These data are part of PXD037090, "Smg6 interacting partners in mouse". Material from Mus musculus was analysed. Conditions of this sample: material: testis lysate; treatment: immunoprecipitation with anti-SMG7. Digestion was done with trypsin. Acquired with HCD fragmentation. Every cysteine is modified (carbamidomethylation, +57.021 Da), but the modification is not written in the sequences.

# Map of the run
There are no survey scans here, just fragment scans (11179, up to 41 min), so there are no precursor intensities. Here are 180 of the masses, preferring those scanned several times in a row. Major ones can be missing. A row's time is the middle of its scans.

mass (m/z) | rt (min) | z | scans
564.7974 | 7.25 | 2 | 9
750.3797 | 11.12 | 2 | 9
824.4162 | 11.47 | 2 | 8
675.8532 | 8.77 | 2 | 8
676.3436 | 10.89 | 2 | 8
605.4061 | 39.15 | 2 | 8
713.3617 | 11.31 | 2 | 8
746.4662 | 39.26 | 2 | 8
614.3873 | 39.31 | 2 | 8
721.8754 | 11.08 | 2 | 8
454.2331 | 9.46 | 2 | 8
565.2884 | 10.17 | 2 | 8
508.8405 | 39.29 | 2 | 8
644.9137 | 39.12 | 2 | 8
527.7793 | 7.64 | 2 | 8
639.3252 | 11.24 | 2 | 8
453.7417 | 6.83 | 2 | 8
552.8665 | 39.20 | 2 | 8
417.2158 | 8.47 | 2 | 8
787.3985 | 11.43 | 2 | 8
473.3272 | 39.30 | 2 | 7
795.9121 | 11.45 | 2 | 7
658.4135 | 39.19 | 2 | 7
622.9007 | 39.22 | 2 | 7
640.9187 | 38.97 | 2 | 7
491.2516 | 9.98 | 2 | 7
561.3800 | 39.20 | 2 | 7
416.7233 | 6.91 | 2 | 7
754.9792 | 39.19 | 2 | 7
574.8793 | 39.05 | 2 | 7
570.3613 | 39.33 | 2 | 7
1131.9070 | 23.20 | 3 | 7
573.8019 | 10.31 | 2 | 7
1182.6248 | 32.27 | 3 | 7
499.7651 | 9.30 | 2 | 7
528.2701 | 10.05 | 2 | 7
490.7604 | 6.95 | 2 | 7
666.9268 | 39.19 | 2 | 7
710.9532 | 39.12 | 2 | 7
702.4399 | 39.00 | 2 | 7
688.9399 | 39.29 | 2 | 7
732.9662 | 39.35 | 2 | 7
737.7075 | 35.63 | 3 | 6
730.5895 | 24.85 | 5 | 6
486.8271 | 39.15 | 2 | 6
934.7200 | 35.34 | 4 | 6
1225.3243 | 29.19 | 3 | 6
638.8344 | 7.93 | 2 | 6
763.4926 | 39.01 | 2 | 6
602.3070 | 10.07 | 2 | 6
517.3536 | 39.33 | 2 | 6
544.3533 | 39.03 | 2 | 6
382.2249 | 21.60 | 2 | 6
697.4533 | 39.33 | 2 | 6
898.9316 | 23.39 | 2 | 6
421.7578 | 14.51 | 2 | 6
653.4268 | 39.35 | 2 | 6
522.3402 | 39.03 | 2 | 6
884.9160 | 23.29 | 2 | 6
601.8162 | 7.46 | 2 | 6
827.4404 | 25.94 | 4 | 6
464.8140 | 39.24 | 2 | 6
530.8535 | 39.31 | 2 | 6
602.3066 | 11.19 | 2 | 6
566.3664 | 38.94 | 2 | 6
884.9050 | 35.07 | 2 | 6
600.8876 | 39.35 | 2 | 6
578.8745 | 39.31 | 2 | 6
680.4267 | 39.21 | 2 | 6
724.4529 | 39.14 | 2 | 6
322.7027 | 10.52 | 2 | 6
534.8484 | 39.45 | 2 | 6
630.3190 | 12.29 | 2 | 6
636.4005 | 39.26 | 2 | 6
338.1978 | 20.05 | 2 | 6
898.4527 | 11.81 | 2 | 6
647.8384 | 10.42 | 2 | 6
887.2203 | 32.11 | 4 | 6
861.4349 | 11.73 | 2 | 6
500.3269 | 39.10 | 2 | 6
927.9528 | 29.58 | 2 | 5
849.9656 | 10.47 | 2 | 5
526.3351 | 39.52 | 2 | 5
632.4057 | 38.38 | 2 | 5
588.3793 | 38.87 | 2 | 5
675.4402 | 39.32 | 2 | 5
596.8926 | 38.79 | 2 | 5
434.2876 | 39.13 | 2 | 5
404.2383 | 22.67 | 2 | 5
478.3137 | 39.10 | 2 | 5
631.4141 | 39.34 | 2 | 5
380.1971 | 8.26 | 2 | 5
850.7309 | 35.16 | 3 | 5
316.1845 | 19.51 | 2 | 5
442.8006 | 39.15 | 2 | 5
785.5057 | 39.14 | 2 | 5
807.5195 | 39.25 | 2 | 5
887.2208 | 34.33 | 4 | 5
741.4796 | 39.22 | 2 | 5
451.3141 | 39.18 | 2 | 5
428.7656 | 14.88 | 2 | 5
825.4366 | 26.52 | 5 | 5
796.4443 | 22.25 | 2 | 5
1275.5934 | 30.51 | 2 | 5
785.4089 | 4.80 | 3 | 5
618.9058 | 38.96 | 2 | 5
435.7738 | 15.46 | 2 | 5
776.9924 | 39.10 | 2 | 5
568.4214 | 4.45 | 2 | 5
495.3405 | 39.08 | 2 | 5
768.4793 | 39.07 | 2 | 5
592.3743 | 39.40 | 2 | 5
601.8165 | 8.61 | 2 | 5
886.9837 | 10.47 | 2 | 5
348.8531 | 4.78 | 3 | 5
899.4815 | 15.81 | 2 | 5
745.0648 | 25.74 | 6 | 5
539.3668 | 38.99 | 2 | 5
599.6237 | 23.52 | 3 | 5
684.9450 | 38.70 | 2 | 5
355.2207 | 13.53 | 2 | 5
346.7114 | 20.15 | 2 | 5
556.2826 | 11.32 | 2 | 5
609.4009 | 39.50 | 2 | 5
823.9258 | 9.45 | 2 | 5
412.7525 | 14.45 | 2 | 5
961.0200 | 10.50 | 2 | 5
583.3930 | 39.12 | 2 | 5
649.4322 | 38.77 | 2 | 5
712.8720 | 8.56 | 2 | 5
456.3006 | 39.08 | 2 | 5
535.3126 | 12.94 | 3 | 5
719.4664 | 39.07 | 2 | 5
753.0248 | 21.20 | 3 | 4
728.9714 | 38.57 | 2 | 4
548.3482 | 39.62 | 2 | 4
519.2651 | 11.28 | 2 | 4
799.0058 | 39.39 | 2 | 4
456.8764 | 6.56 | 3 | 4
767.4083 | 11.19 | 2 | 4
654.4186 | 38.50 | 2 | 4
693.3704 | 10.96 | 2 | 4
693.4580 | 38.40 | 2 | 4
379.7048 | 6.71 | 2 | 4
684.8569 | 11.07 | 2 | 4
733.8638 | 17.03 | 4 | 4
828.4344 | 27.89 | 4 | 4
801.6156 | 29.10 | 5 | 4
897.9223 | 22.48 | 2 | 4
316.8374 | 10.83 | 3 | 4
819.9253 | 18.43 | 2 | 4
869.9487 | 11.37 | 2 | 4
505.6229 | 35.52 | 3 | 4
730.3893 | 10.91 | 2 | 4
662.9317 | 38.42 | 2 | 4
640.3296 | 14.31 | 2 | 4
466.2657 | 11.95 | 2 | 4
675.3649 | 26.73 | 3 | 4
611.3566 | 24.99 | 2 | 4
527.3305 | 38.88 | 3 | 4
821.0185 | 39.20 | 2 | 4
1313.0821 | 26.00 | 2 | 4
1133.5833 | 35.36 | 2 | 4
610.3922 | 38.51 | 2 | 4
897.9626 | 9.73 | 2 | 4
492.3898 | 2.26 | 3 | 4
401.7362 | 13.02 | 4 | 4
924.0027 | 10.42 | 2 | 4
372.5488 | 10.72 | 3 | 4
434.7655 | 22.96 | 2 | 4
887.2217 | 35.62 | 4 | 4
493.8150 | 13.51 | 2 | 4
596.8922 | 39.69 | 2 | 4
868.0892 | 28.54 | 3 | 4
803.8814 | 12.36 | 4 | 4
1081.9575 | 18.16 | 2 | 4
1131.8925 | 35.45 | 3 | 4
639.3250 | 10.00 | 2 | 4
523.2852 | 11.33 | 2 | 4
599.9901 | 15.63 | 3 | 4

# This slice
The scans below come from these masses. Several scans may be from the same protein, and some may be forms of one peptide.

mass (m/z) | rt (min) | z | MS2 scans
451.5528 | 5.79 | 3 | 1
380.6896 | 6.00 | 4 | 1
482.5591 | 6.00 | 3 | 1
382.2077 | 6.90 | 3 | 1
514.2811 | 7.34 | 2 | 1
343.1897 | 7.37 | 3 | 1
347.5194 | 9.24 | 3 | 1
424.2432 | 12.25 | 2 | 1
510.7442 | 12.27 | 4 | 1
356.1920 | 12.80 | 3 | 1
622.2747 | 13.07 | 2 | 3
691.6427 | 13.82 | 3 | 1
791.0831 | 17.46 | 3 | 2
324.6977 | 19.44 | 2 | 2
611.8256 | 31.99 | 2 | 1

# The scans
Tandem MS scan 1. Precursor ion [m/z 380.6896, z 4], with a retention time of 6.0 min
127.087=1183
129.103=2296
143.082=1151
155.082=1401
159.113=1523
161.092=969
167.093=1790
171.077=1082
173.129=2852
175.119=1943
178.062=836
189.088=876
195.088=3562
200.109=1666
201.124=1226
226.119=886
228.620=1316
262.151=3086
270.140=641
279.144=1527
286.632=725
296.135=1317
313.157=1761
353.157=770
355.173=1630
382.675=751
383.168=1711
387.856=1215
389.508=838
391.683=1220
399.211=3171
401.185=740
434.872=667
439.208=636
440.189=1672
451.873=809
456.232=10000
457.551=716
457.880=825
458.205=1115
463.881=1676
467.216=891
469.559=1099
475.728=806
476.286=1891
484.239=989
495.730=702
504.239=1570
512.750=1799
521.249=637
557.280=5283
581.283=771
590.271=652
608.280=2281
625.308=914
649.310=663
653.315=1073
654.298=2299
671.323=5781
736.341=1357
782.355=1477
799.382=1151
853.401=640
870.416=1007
Interpretation: LSTGHGPAQNTGHSR
Estimated confidence: 0.99
Peak annotations: 127.087: internal GP-CO, 155.082: internal GP, 161.092: internal ST-CO, 167.093: internal GH-CO, 171.077: internal ST-H2O, 173.129: a2, 175.119: y1, 189.088: internal ST, 195.088: internal GH, 200.109: y3²⁺, 201.124: b2, 226.119: internal GPA, 228.620: y4²⁺, 262.151: y2, 270.140: y5-H2O²⁺, 279.144: y5²⁺, 296.135: internal TGH, 353.157: internal TGHG, 383.168: internal STGH, 387.856: y11³⁺, 391.683: y7-NH3²⁺, 399.211: y3, 439.208: y4-NH3, 456.232: y4, 469.559: y14³⁺, 475.728: y9-NH3²⁺, 484.239: y9²⁺, 504.239: y10-NH3²⁺, 512.750: y10²⁺, 557.280: y5, 581.283: y11²⁺, 653.315: y6-H2O, 654.298: y6-NH3, 671.323: y6, 782.355: y7-NH3, 799.382: y7, 853.401: y8-NH3, 870.416: y8

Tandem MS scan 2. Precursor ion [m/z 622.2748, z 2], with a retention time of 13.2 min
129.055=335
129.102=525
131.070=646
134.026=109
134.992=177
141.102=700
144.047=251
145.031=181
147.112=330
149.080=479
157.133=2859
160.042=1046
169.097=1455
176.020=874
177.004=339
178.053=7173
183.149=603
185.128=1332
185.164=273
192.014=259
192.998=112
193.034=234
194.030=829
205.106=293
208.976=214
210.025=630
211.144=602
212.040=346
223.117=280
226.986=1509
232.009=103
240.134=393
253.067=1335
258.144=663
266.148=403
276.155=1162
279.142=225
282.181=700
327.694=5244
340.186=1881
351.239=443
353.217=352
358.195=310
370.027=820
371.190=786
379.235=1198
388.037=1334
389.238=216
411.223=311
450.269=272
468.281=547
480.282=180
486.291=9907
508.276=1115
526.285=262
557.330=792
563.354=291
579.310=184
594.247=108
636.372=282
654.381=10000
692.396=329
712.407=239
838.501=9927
Interpretation: unknown

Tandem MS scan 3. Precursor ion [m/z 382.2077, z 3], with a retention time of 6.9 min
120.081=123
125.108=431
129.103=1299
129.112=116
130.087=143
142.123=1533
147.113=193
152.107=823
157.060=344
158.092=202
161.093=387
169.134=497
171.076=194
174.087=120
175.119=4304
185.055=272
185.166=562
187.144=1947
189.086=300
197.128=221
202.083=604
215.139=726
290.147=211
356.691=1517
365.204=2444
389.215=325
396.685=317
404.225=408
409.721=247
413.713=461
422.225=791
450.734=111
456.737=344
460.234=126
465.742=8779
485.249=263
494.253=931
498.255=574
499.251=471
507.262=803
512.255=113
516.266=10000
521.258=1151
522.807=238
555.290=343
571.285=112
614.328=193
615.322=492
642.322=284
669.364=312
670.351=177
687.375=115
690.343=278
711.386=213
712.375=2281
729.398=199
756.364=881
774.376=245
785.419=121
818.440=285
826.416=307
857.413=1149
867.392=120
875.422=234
Interpretation: LTSNPSRVDR
Estimated confidence: 0.99
Peak annotations: 129.112: imm R, 158.092: y1-NH3, 161.093: internal TS-CO, 171.076: internal TS-H2O, 174.087: internal SN-CO, 175.119: y1, 187.144: a2, 189.086: internal TS, 197.128: b2-H2O, 202.083: internal SN, 215.139: b2, 290.147: y2, 356.691: y6-NH3²⁺, 365.204: y6²⁺, 389.215: y3, 413.713: y7-NH3²⁺, 422.225: y7²⁺, 456.737: y8-H2O²⁺, 465.742: y8²⁺, 507.262: y9-H2O²⁺, 516.266: y9²⁺, 555.290: internal PSRVD, 615.322: y5-NH3, 711.386: y6-H2O, 712.375: y6-NH3, 729.398: y6, 826.416: y7-NH3

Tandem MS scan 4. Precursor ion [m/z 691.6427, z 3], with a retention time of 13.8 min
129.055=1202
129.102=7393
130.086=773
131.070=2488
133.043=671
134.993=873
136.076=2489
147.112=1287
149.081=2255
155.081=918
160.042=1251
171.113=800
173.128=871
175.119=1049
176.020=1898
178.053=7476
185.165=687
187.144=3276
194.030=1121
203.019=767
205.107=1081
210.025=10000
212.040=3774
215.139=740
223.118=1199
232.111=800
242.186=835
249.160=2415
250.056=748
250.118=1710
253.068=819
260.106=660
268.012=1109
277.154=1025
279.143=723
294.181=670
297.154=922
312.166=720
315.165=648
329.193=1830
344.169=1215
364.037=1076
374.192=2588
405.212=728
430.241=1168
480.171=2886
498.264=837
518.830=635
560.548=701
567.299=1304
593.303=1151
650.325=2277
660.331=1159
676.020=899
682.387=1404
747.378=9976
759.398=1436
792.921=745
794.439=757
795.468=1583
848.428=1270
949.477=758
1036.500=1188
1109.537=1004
Interpretation: LYQSGCTGPTCTPGYTPGR
Estimated confidence: 0.99
Peak annotations: 133.043: imm C(cam), 136.076: imm Y, 175.119: y1, 249.160: a2, 277.154: b2, 297.154: y5²⁺, 312.166: y3-NH3, 329.193: y3, 374.192: y7²⁺, 405.212: b3, 430.241: y4, 593.303: y5, 650.325: y6, 747.378: y7, 848.428: y8

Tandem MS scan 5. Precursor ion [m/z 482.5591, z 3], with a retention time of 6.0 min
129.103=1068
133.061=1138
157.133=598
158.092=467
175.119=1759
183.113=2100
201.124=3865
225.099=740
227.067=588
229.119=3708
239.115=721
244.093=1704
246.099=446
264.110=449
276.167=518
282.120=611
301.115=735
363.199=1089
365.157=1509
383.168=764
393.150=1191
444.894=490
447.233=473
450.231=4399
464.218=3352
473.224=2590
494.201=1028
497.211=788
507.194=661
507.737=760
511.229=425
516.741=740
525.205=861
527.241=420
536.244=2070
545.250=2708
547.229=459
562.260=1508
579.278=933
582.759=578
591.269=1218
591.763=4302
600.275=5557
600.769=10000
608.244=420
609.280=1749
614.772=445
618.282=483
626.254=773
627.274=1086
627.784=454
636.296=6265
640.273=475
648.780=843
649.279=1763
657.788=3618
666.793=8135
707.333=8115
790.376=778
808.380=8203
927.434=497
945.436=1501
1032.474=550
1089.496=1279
Interpretation: IDQGSHTAGESSTR
Estimated confidence: 0.99
Peak annotations: 158.092: y1-NH3, 175.119: y1, 201.124: a2, 225.099: internal SH, 229.119: b2, 239.115: internal HT, 244.093: internal DQ, 264.110: internal GSH-H2O, 276.167: y2, 282.120: internal GSH, 301.115: internal DQG, 363.199: y3, 383.168: internal GSHT, 450.231: y4, 464.218: y9-H2O²⁺, 473.224: y9²⁺, 507.737: y10-H2O²⁺, 516.741: y10²⁺, 536.244: y11-H2O²⁺, 545.250: y11²⁺, 579.278: y5, 600.275: y12-H2O²⁺, 600.769: y12-NH3²⁺, 609.280: y12²⁺, 618.282: y6-H2O, 627.274: b13-H2O²⁺, 636.296: y6, 657.788: y13-H2O²⁺, 666.793: y13²⁺, 707.333: y7, 790.376: y8-H2O, 808.380: y8, 927.434: y9-H2O, 945.436: y9, 1032.474: y10, 1089.496: y11

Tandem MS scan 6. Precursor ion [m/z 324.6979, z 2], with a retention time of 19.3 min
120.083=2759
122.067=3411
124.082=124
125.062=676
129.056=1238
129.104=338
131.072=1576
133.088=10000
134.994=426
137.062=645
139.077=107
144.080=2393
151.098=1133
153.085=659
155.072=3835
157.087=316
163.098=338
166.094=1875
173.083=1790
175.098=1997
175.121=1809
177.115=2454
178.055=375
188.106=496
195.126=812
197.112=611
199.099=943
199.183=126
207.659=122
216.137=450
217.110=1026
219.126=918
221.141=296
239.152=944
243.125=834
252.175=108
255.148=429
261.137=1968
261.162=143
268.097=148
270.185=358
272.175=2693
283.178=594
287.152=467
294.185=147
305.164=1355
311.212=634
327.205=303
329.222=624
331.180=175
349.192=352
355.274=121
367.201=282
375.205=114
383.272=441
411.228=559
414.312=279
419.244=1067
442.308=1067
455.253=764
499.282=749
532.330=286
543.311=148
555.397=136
Interpretation: unidentified

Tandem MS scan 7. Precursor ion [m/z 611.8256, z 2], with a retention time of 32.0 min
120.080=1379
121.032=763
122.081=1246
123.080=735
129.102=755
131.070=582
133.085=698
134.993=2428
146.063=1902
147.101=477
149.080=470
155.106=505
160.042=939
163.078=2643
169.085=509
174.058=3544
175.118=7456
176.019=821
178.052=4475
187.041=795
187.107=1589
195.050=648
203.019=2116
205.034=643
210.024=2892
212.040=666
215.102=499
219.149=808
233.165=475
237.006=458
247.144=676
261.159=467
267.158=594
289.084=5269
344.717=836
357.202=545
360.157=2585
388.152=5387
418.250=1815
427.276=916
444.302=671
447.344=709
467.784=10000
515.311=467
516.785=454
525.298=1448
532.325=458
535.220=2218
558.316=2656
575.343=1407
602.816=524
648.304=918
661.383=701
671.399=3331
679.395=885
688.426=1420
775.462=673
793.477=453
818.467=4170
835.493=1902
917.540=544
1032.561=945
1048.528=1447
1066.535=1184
Interpretation: (ac)-MDVFLMIRR
Estimated confidence: 0.99
Peak annotations: 120.080: imm F, 146.063: a1, 174.058: b1, 175.118: y1, 187.107: internal DV-CO, 215.102: internal DV, 219.149: internal VF-CO, 233.165: internal FL-CO, 247.144: internal VF, 261.159: internal FL, 289.084: b2, 344.717: y5²⁺, 360.157: a3, 388.152: b3, 418.250: y6²⁺, 427.276: y3-NH3, 444.302: y3, 467.784: y7²⁺, 516.785: y8-NH3²⁺, 525.298: y8²⁺, 535.220: b4, 558.316: y4-NH3, 575.343: y4, 602.816: p-H2O²⁺, 648.304: b5, 671.399: y5-NH3, 688.426: y5, 818.467: y6-NH3, 835.493: y6, 917.540: y7-NH3, 1032.561: y8-NH3, 1048.528: b8

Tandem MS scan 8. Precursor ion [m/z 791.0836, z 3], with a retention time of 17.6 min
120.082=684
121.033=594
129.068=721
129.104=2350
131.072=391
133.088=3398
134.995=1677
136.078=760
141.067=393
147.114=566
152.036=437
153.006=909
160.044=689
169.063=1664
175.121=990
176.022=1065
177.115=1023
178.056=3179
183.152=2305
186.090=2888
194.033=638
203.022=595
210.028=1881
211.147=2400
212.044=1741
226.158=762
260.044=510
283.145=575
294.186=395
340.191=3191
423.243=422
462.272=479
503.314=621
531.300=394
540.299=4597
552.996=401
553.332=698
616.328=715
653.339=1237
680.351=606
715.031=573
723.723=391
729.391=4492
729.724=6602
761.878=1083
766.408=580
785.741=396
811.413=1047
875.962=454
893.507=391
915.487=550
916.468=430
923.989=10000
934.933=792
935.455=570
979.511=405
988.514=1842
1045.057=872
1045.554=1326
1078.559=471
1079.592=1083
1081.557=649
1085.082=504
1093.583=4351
Interpretation: GQPLEPKVYTMGPPREELSSR
Estimated confidence: 0.90
Peak annotations: 136.078: imm Y, 169.063: b2-NH3, 175.121: y1, 186.090: b2, 283.145: b3, 340.191: internal PLE, 462.272: y4, 680.351: y12²⁺, 729.391: y19³⁺, 729.724: y19³⁺ 13C, 761.878: y13²⁺, 811.413: y14²⁺, 915.487: y16-NH3²⁺, 923.989: y16²⁺, 979.511: y17-H2O²⁺, 988.514: y17²⁺, 1045.057: y18²⁺, 1045.554: y18²⁺ 13C, 1085.082: y19-NH3²⁺, 1093.583: y19²⁺

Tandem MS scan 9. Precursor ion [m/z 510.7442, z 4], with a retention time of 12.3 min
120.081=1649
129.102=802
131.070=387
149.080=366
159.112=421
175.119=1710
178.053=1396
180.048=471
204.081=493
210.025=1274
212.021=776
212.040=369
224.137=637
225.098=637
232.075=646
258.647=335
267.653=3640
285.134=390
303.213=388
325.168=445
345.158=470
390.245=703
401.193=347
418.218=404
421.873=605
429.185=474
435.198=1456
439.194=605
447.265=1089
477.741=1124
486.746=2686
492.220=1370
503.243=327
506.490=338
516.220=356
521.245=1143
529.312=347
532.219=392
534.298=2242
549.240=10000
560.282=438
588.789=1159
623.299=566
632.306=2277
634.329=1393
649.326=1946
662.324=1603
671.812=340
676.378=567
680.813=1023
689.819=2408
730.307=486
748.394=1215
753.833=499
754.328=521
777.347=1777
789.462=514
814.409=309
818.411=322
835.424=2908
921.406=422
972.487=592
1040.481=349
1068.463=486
Interpretation: RYDGGLDSGFHSVDSGSKR
Estimated confidence: 0.99
Peak annotations: 120.081: imm F, 175.119: y1, 224.137: y4²⁺, 225.098: internal HS, 258.647: y5-H2O²⁺, 267.653: y5²⁺, 285.134: internal FH, 303.213: y2, 325.168: y6²⁺, 390.245: y3, 418.218: y8²⁺, 421.873: y12³⁺, 429.185: internal SGFH, 435.198: b3, 439.194: internal HSVD, 447.265: y4, 477.741: y9-H2O²⁺, 486.746: y9²⁺, 492.220: b4, 506.490: p-NH3⁴⁺, 521.245: a5, 532.219: b5-NH3, 534.298: y5, 549.240: b5, 560.282: y10²⁺, 588.789: y11²⁺, 623.299: y12-H2O²⁺, 632.306: y12²⁺, 634.329: a6, 649.326: y6, 662.324: b6, 680.813: y13-H2O²⁺, 689.819: y13²⁺, 748.394: y7, 753.833: b14²⁺, 754.328: b14²⁺ 13C, 777.347: b7, 835.424: y8, 921.406: b9, 972.487: y9, 1040.481: a10, 1068.463: b10

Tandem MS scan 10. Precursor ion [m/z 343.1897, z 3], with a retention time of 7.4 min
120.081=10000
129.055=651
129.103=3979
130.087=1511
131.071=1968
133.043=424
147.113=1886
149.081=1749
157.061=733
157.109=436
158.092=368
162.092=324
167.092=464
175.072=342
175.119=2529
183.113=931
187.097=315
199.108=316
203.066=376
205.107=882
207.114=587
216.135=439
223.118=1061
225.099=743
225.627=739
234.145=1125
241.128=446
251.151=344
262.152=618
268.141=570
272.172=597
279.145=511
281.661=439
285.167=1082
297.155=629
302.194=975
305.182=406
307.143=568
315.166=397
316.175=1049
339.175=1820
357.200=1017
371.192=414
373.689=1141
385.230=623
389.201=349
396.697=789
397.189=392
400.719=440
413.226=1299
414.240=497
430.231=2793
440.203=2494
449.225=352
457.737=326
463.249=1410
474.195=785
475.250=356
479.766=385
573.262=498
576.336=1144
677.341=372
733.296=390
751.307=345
Interpretation: LNSHLSAASK
Estimated confidence: 0.99
Peak annotations: 129.103: y1-H2O, 130.087: y1-NH3, 147.113: y1, 216.135: y2-H2O, 234.145: y2, 297.155: b3-H2O, 305.182: y3, 315.166: b3, 357.200: y7²⁺, 389.201: b8-NH3²⁺, 400.719: y8²⁺, 449.225: y9-NH3²⁺, 457.737: y9²⁺, 463.249: y5, 576.336: y6

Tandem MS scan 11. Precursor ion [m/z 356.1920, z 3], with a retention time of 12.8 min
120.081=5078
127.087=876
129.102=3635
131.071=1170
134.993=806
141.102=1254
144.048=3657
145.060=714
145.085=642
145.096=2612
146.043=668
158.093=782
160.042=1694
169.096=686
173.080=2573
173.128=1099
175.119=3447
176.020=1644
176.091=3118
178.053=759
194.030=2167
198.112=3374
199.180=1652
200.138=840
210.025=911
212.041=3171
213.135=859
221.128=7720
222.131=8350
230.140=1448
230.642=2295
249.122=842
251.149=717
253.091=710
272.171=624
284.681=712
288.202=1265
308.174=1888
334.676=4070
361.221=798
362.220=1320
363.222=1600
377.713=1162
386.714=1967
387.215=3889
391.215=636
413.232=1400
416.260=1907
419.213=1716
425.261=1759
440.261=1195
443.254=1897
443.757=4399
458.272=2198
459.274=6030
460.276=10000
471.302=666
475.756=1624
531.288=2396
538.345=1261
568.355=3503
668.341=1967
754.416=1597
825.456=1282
Interpretation: SGPASELHIR
Estimated confidence: 0.90
Peak annotations: 145.060: b2, 158.093: y1-NH3, 175.119: y1, 213.135: y3²⁺, 288.202: y2, 308.174: y8³⁺, 377.713: y6²⁺, 413.232: y7²⁺, 425.261: y3, 538.345: y4, 754.416: y6, 825.456: y7

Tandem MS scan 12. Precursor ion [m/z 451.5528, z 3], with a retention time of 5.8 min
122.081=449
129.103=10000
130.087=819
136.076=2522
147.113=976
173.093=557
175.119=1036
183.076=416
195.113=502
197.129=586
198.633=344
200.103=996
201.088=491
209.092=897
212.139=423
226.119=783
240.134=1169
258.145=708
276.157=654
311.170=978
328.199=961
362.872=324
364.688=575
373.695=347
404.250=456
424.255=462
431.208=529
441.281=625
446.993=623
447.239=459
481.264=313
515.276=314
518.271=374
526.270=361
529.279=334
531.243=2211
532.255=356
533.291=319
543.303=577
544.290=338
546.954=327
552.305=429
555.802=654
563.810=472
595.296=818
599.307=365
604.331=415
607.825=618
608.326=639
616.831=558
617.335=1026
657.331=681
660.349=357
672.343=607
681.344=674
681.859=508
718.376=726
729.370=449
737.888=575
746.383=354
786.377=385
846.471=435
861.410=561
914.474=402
Interpretation: YKAEDEGQREK
Estimated confidence: 0.99
Peak annotations: 129.103: y1-H2O, 130.087: y1-NH3, 136.076: imm Y, 147.113: y1, 258.145: y2-H2O, 276.157: y2, 364.688: y6-H2O²⁺, 373.695: y6²⁺, 431.208: y7²⁺, 531.243: y9²⁺, 595.296: y10²⁺, 617.335: y5, 746.383: y6, 861.410: y7

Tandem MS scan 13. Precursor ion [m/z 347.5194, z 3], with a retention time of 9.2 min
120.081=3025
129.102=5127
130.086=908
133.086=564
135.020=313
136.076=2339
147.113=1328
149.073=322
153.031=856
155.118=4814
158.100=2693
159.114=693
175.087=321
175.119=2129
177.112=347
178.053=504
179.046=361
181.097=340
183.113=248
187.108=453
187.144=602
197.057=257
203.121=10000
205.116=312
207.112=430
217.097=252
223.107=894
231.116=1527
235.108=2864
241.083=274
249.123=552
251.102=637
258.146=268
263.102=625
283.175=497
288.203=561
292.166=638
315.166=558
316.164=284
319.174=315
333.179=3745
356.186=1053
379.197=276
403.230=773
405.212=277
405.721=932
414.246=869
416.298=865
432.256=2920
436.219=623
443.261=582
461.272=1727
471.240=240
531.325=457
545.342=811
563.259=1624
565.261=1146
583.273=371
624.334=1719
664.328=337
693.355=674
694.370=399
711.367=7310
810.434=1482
Interpretation: VMVSYKGEK
Estimated confidence: 0.99
Peak annotations: 129.102: y1-H2O, 130.086: y1-NH3, 136.076: imm Y, 147.113: y1, 159.114: internal VS-CO, 187.108: internal VS, 203.121: a2, 223.107: internal SY-CO, 231.116: b2, 251.102: internal SY, 258.146: y2-H2O, 292.166: internal YK, 315.166: y3-H2O, 333.179: y3, 356.186: y6²⁺, 379.197: internal SYK, 405.721: y7²⁺, 436.219: internal SYKG, 443.261: y4-H2O, 461.272: y4, 471.240: y8²⁺, 624.334: y5, 693.355: y6-H2O, 711.367: y6, 810.434: y7

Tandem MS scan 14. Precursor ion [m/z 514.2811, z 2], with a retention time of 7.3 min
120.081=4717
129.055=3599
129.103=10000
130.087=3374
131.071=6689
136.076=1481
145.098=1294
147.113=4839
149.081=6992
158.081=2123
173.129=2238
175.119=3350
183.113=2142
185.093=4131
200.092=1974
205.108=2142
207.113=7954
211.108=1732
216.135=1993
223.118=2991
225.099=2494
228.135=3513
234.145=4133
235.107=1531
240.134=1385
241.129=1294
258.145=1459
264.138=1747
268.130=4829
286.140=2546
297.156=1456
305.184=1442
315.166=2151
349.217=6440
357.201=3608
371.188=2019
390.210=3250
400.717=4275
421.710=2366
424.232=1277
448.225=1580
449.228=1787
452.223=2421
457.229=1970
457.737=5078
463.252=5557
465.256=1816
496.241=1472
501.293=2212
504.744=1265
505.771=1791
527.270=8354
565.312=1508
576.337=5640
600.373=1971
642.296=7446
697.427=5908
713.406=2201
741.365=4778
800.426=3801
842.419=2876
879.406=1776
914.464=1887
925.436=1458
Same neutral mass as scan 10, at another charge and at about the same time. Recurring here: scan 10's y1, y2, y3, y5, y6, y7²⁺, y8²⁺ and y9²⁺.
Interpretation: LNSHLSAASK
Estimated confidence: 0.99
Peak annotations: 129.103: y1-H2O, 130.087: y1-NH3, 147.113: y1, 211.108: b2-NH3, 216.135: y2-H2O, 228.135: b2, 234.145: y2, 297.156: b3-H2O, 305.184: y3, 315.166: b3, 357.201: y7²⁺, 400.717: y8²⁺, 424.232: a4, 449.228: y9-NH3²⁺, 452.223: b4, 457.737: y9²⁺, 463.252: y5, 505.771: p-NH3²⁺, 565.312: b5, 576.337: y6, 800.426: y8, 914.464: y9

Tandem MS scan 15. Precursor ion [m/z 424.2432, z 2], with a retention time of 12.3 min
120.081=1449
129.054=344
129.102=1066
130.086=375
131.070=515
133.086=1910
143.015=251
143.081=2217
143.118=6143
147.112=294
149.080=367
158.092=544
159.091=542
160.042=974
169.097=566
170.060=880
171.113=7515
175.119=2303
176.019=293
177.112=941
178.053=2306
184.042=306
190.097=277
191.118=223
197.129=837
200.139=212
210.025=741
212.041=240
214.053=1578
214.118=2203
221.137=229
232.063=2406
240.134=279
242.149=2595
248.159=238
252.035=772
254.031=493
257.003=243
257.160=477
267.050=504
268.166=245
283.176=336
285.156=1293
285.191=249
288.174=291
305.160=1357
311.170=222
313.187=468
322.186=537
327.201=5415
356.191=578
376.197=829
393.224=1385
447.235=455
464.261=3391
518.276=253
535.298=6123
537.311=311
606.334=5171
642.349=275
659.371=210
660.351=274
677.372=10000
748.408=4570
Interpretation: VAAAAAAFR
Estimated confidence: 0.99
Peak annotations: 120.081: imm F, 143.081: internal AA, 143.118: a2, 158.092: y1-NH3, 171.113: b2, 175.119: y1, 214.118: internal AAA, 242.149: b3, 285.156: internal AAAA, 285.191: a4, 305.160: y2-NH3, 313.187: b4, 322.186: y2, 376.197: y3-NH3, 393.224: y3, 447.235: y4-NH3, 464.261: y4, 518.276: y5-NH3, 535.298: y5, 606.334: y6, 660.351: y7-NH3, 677.372: y7, 748.408: y8

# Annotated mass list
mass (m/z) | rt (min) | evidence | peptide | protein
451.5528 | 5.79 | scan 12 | YKAEDEGQREK | Hspa1l
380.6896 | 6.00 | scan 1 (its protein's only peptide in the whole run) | LSTGHGPAQNTGHSR | Prm3 (rests on one peptide)
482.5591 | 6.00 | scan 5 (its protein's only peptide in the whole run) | IDQGSHTAGESSTR | Tdp1 (rests on one peptide)
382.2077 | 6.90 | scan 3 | LTSNPSRVDR | Meioc
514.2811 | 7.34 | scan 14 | LNSHLSAASK | Meioc
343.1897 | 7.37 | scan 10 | LNSHLSAASK | Meioc
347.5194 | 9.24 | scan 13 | VMVSYKGEK | Hspa1l
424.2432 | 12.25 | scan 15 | VAAAAAAFR | Meioc
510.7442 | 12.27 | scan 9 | RYDGGLDSGFHSVDSGSKR | Lrch4
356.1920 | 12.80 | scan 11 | SGPASELHIR | Meioc
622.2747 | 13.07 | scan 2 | unknown | -
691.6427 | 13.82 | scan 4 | LYQSGCTGPTCTPGYTPGR | Hspa1l
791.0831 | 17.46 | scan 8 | GQPLEPKVYTMGPPREELSSR | -
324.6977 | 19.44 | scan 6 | probably an ethoxylated polymer, one of a series with steps of C2H4O | -
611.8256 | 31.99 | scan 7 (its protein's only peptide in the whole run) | (ac)-MDVFLMIRR | Elob (rests on one peptide)

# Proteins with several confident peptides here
- Scans 3, 10, 11, 14 and 15: 4 peptides of Meiosis-specific coiled-coil domain-containing protein MEIOC (Meioc, A2AG06). These scans cover residues 25-33, 506-515, 758-767 and 809-818 of its 965 residues.
- Scans 4, 12 and 13: 3 peptides of Heat shock 70 kDa protein 1-like (Hspa1l, P16627). These scans cover residues 105-113, 527-537 and 612-630 of its 641 residues.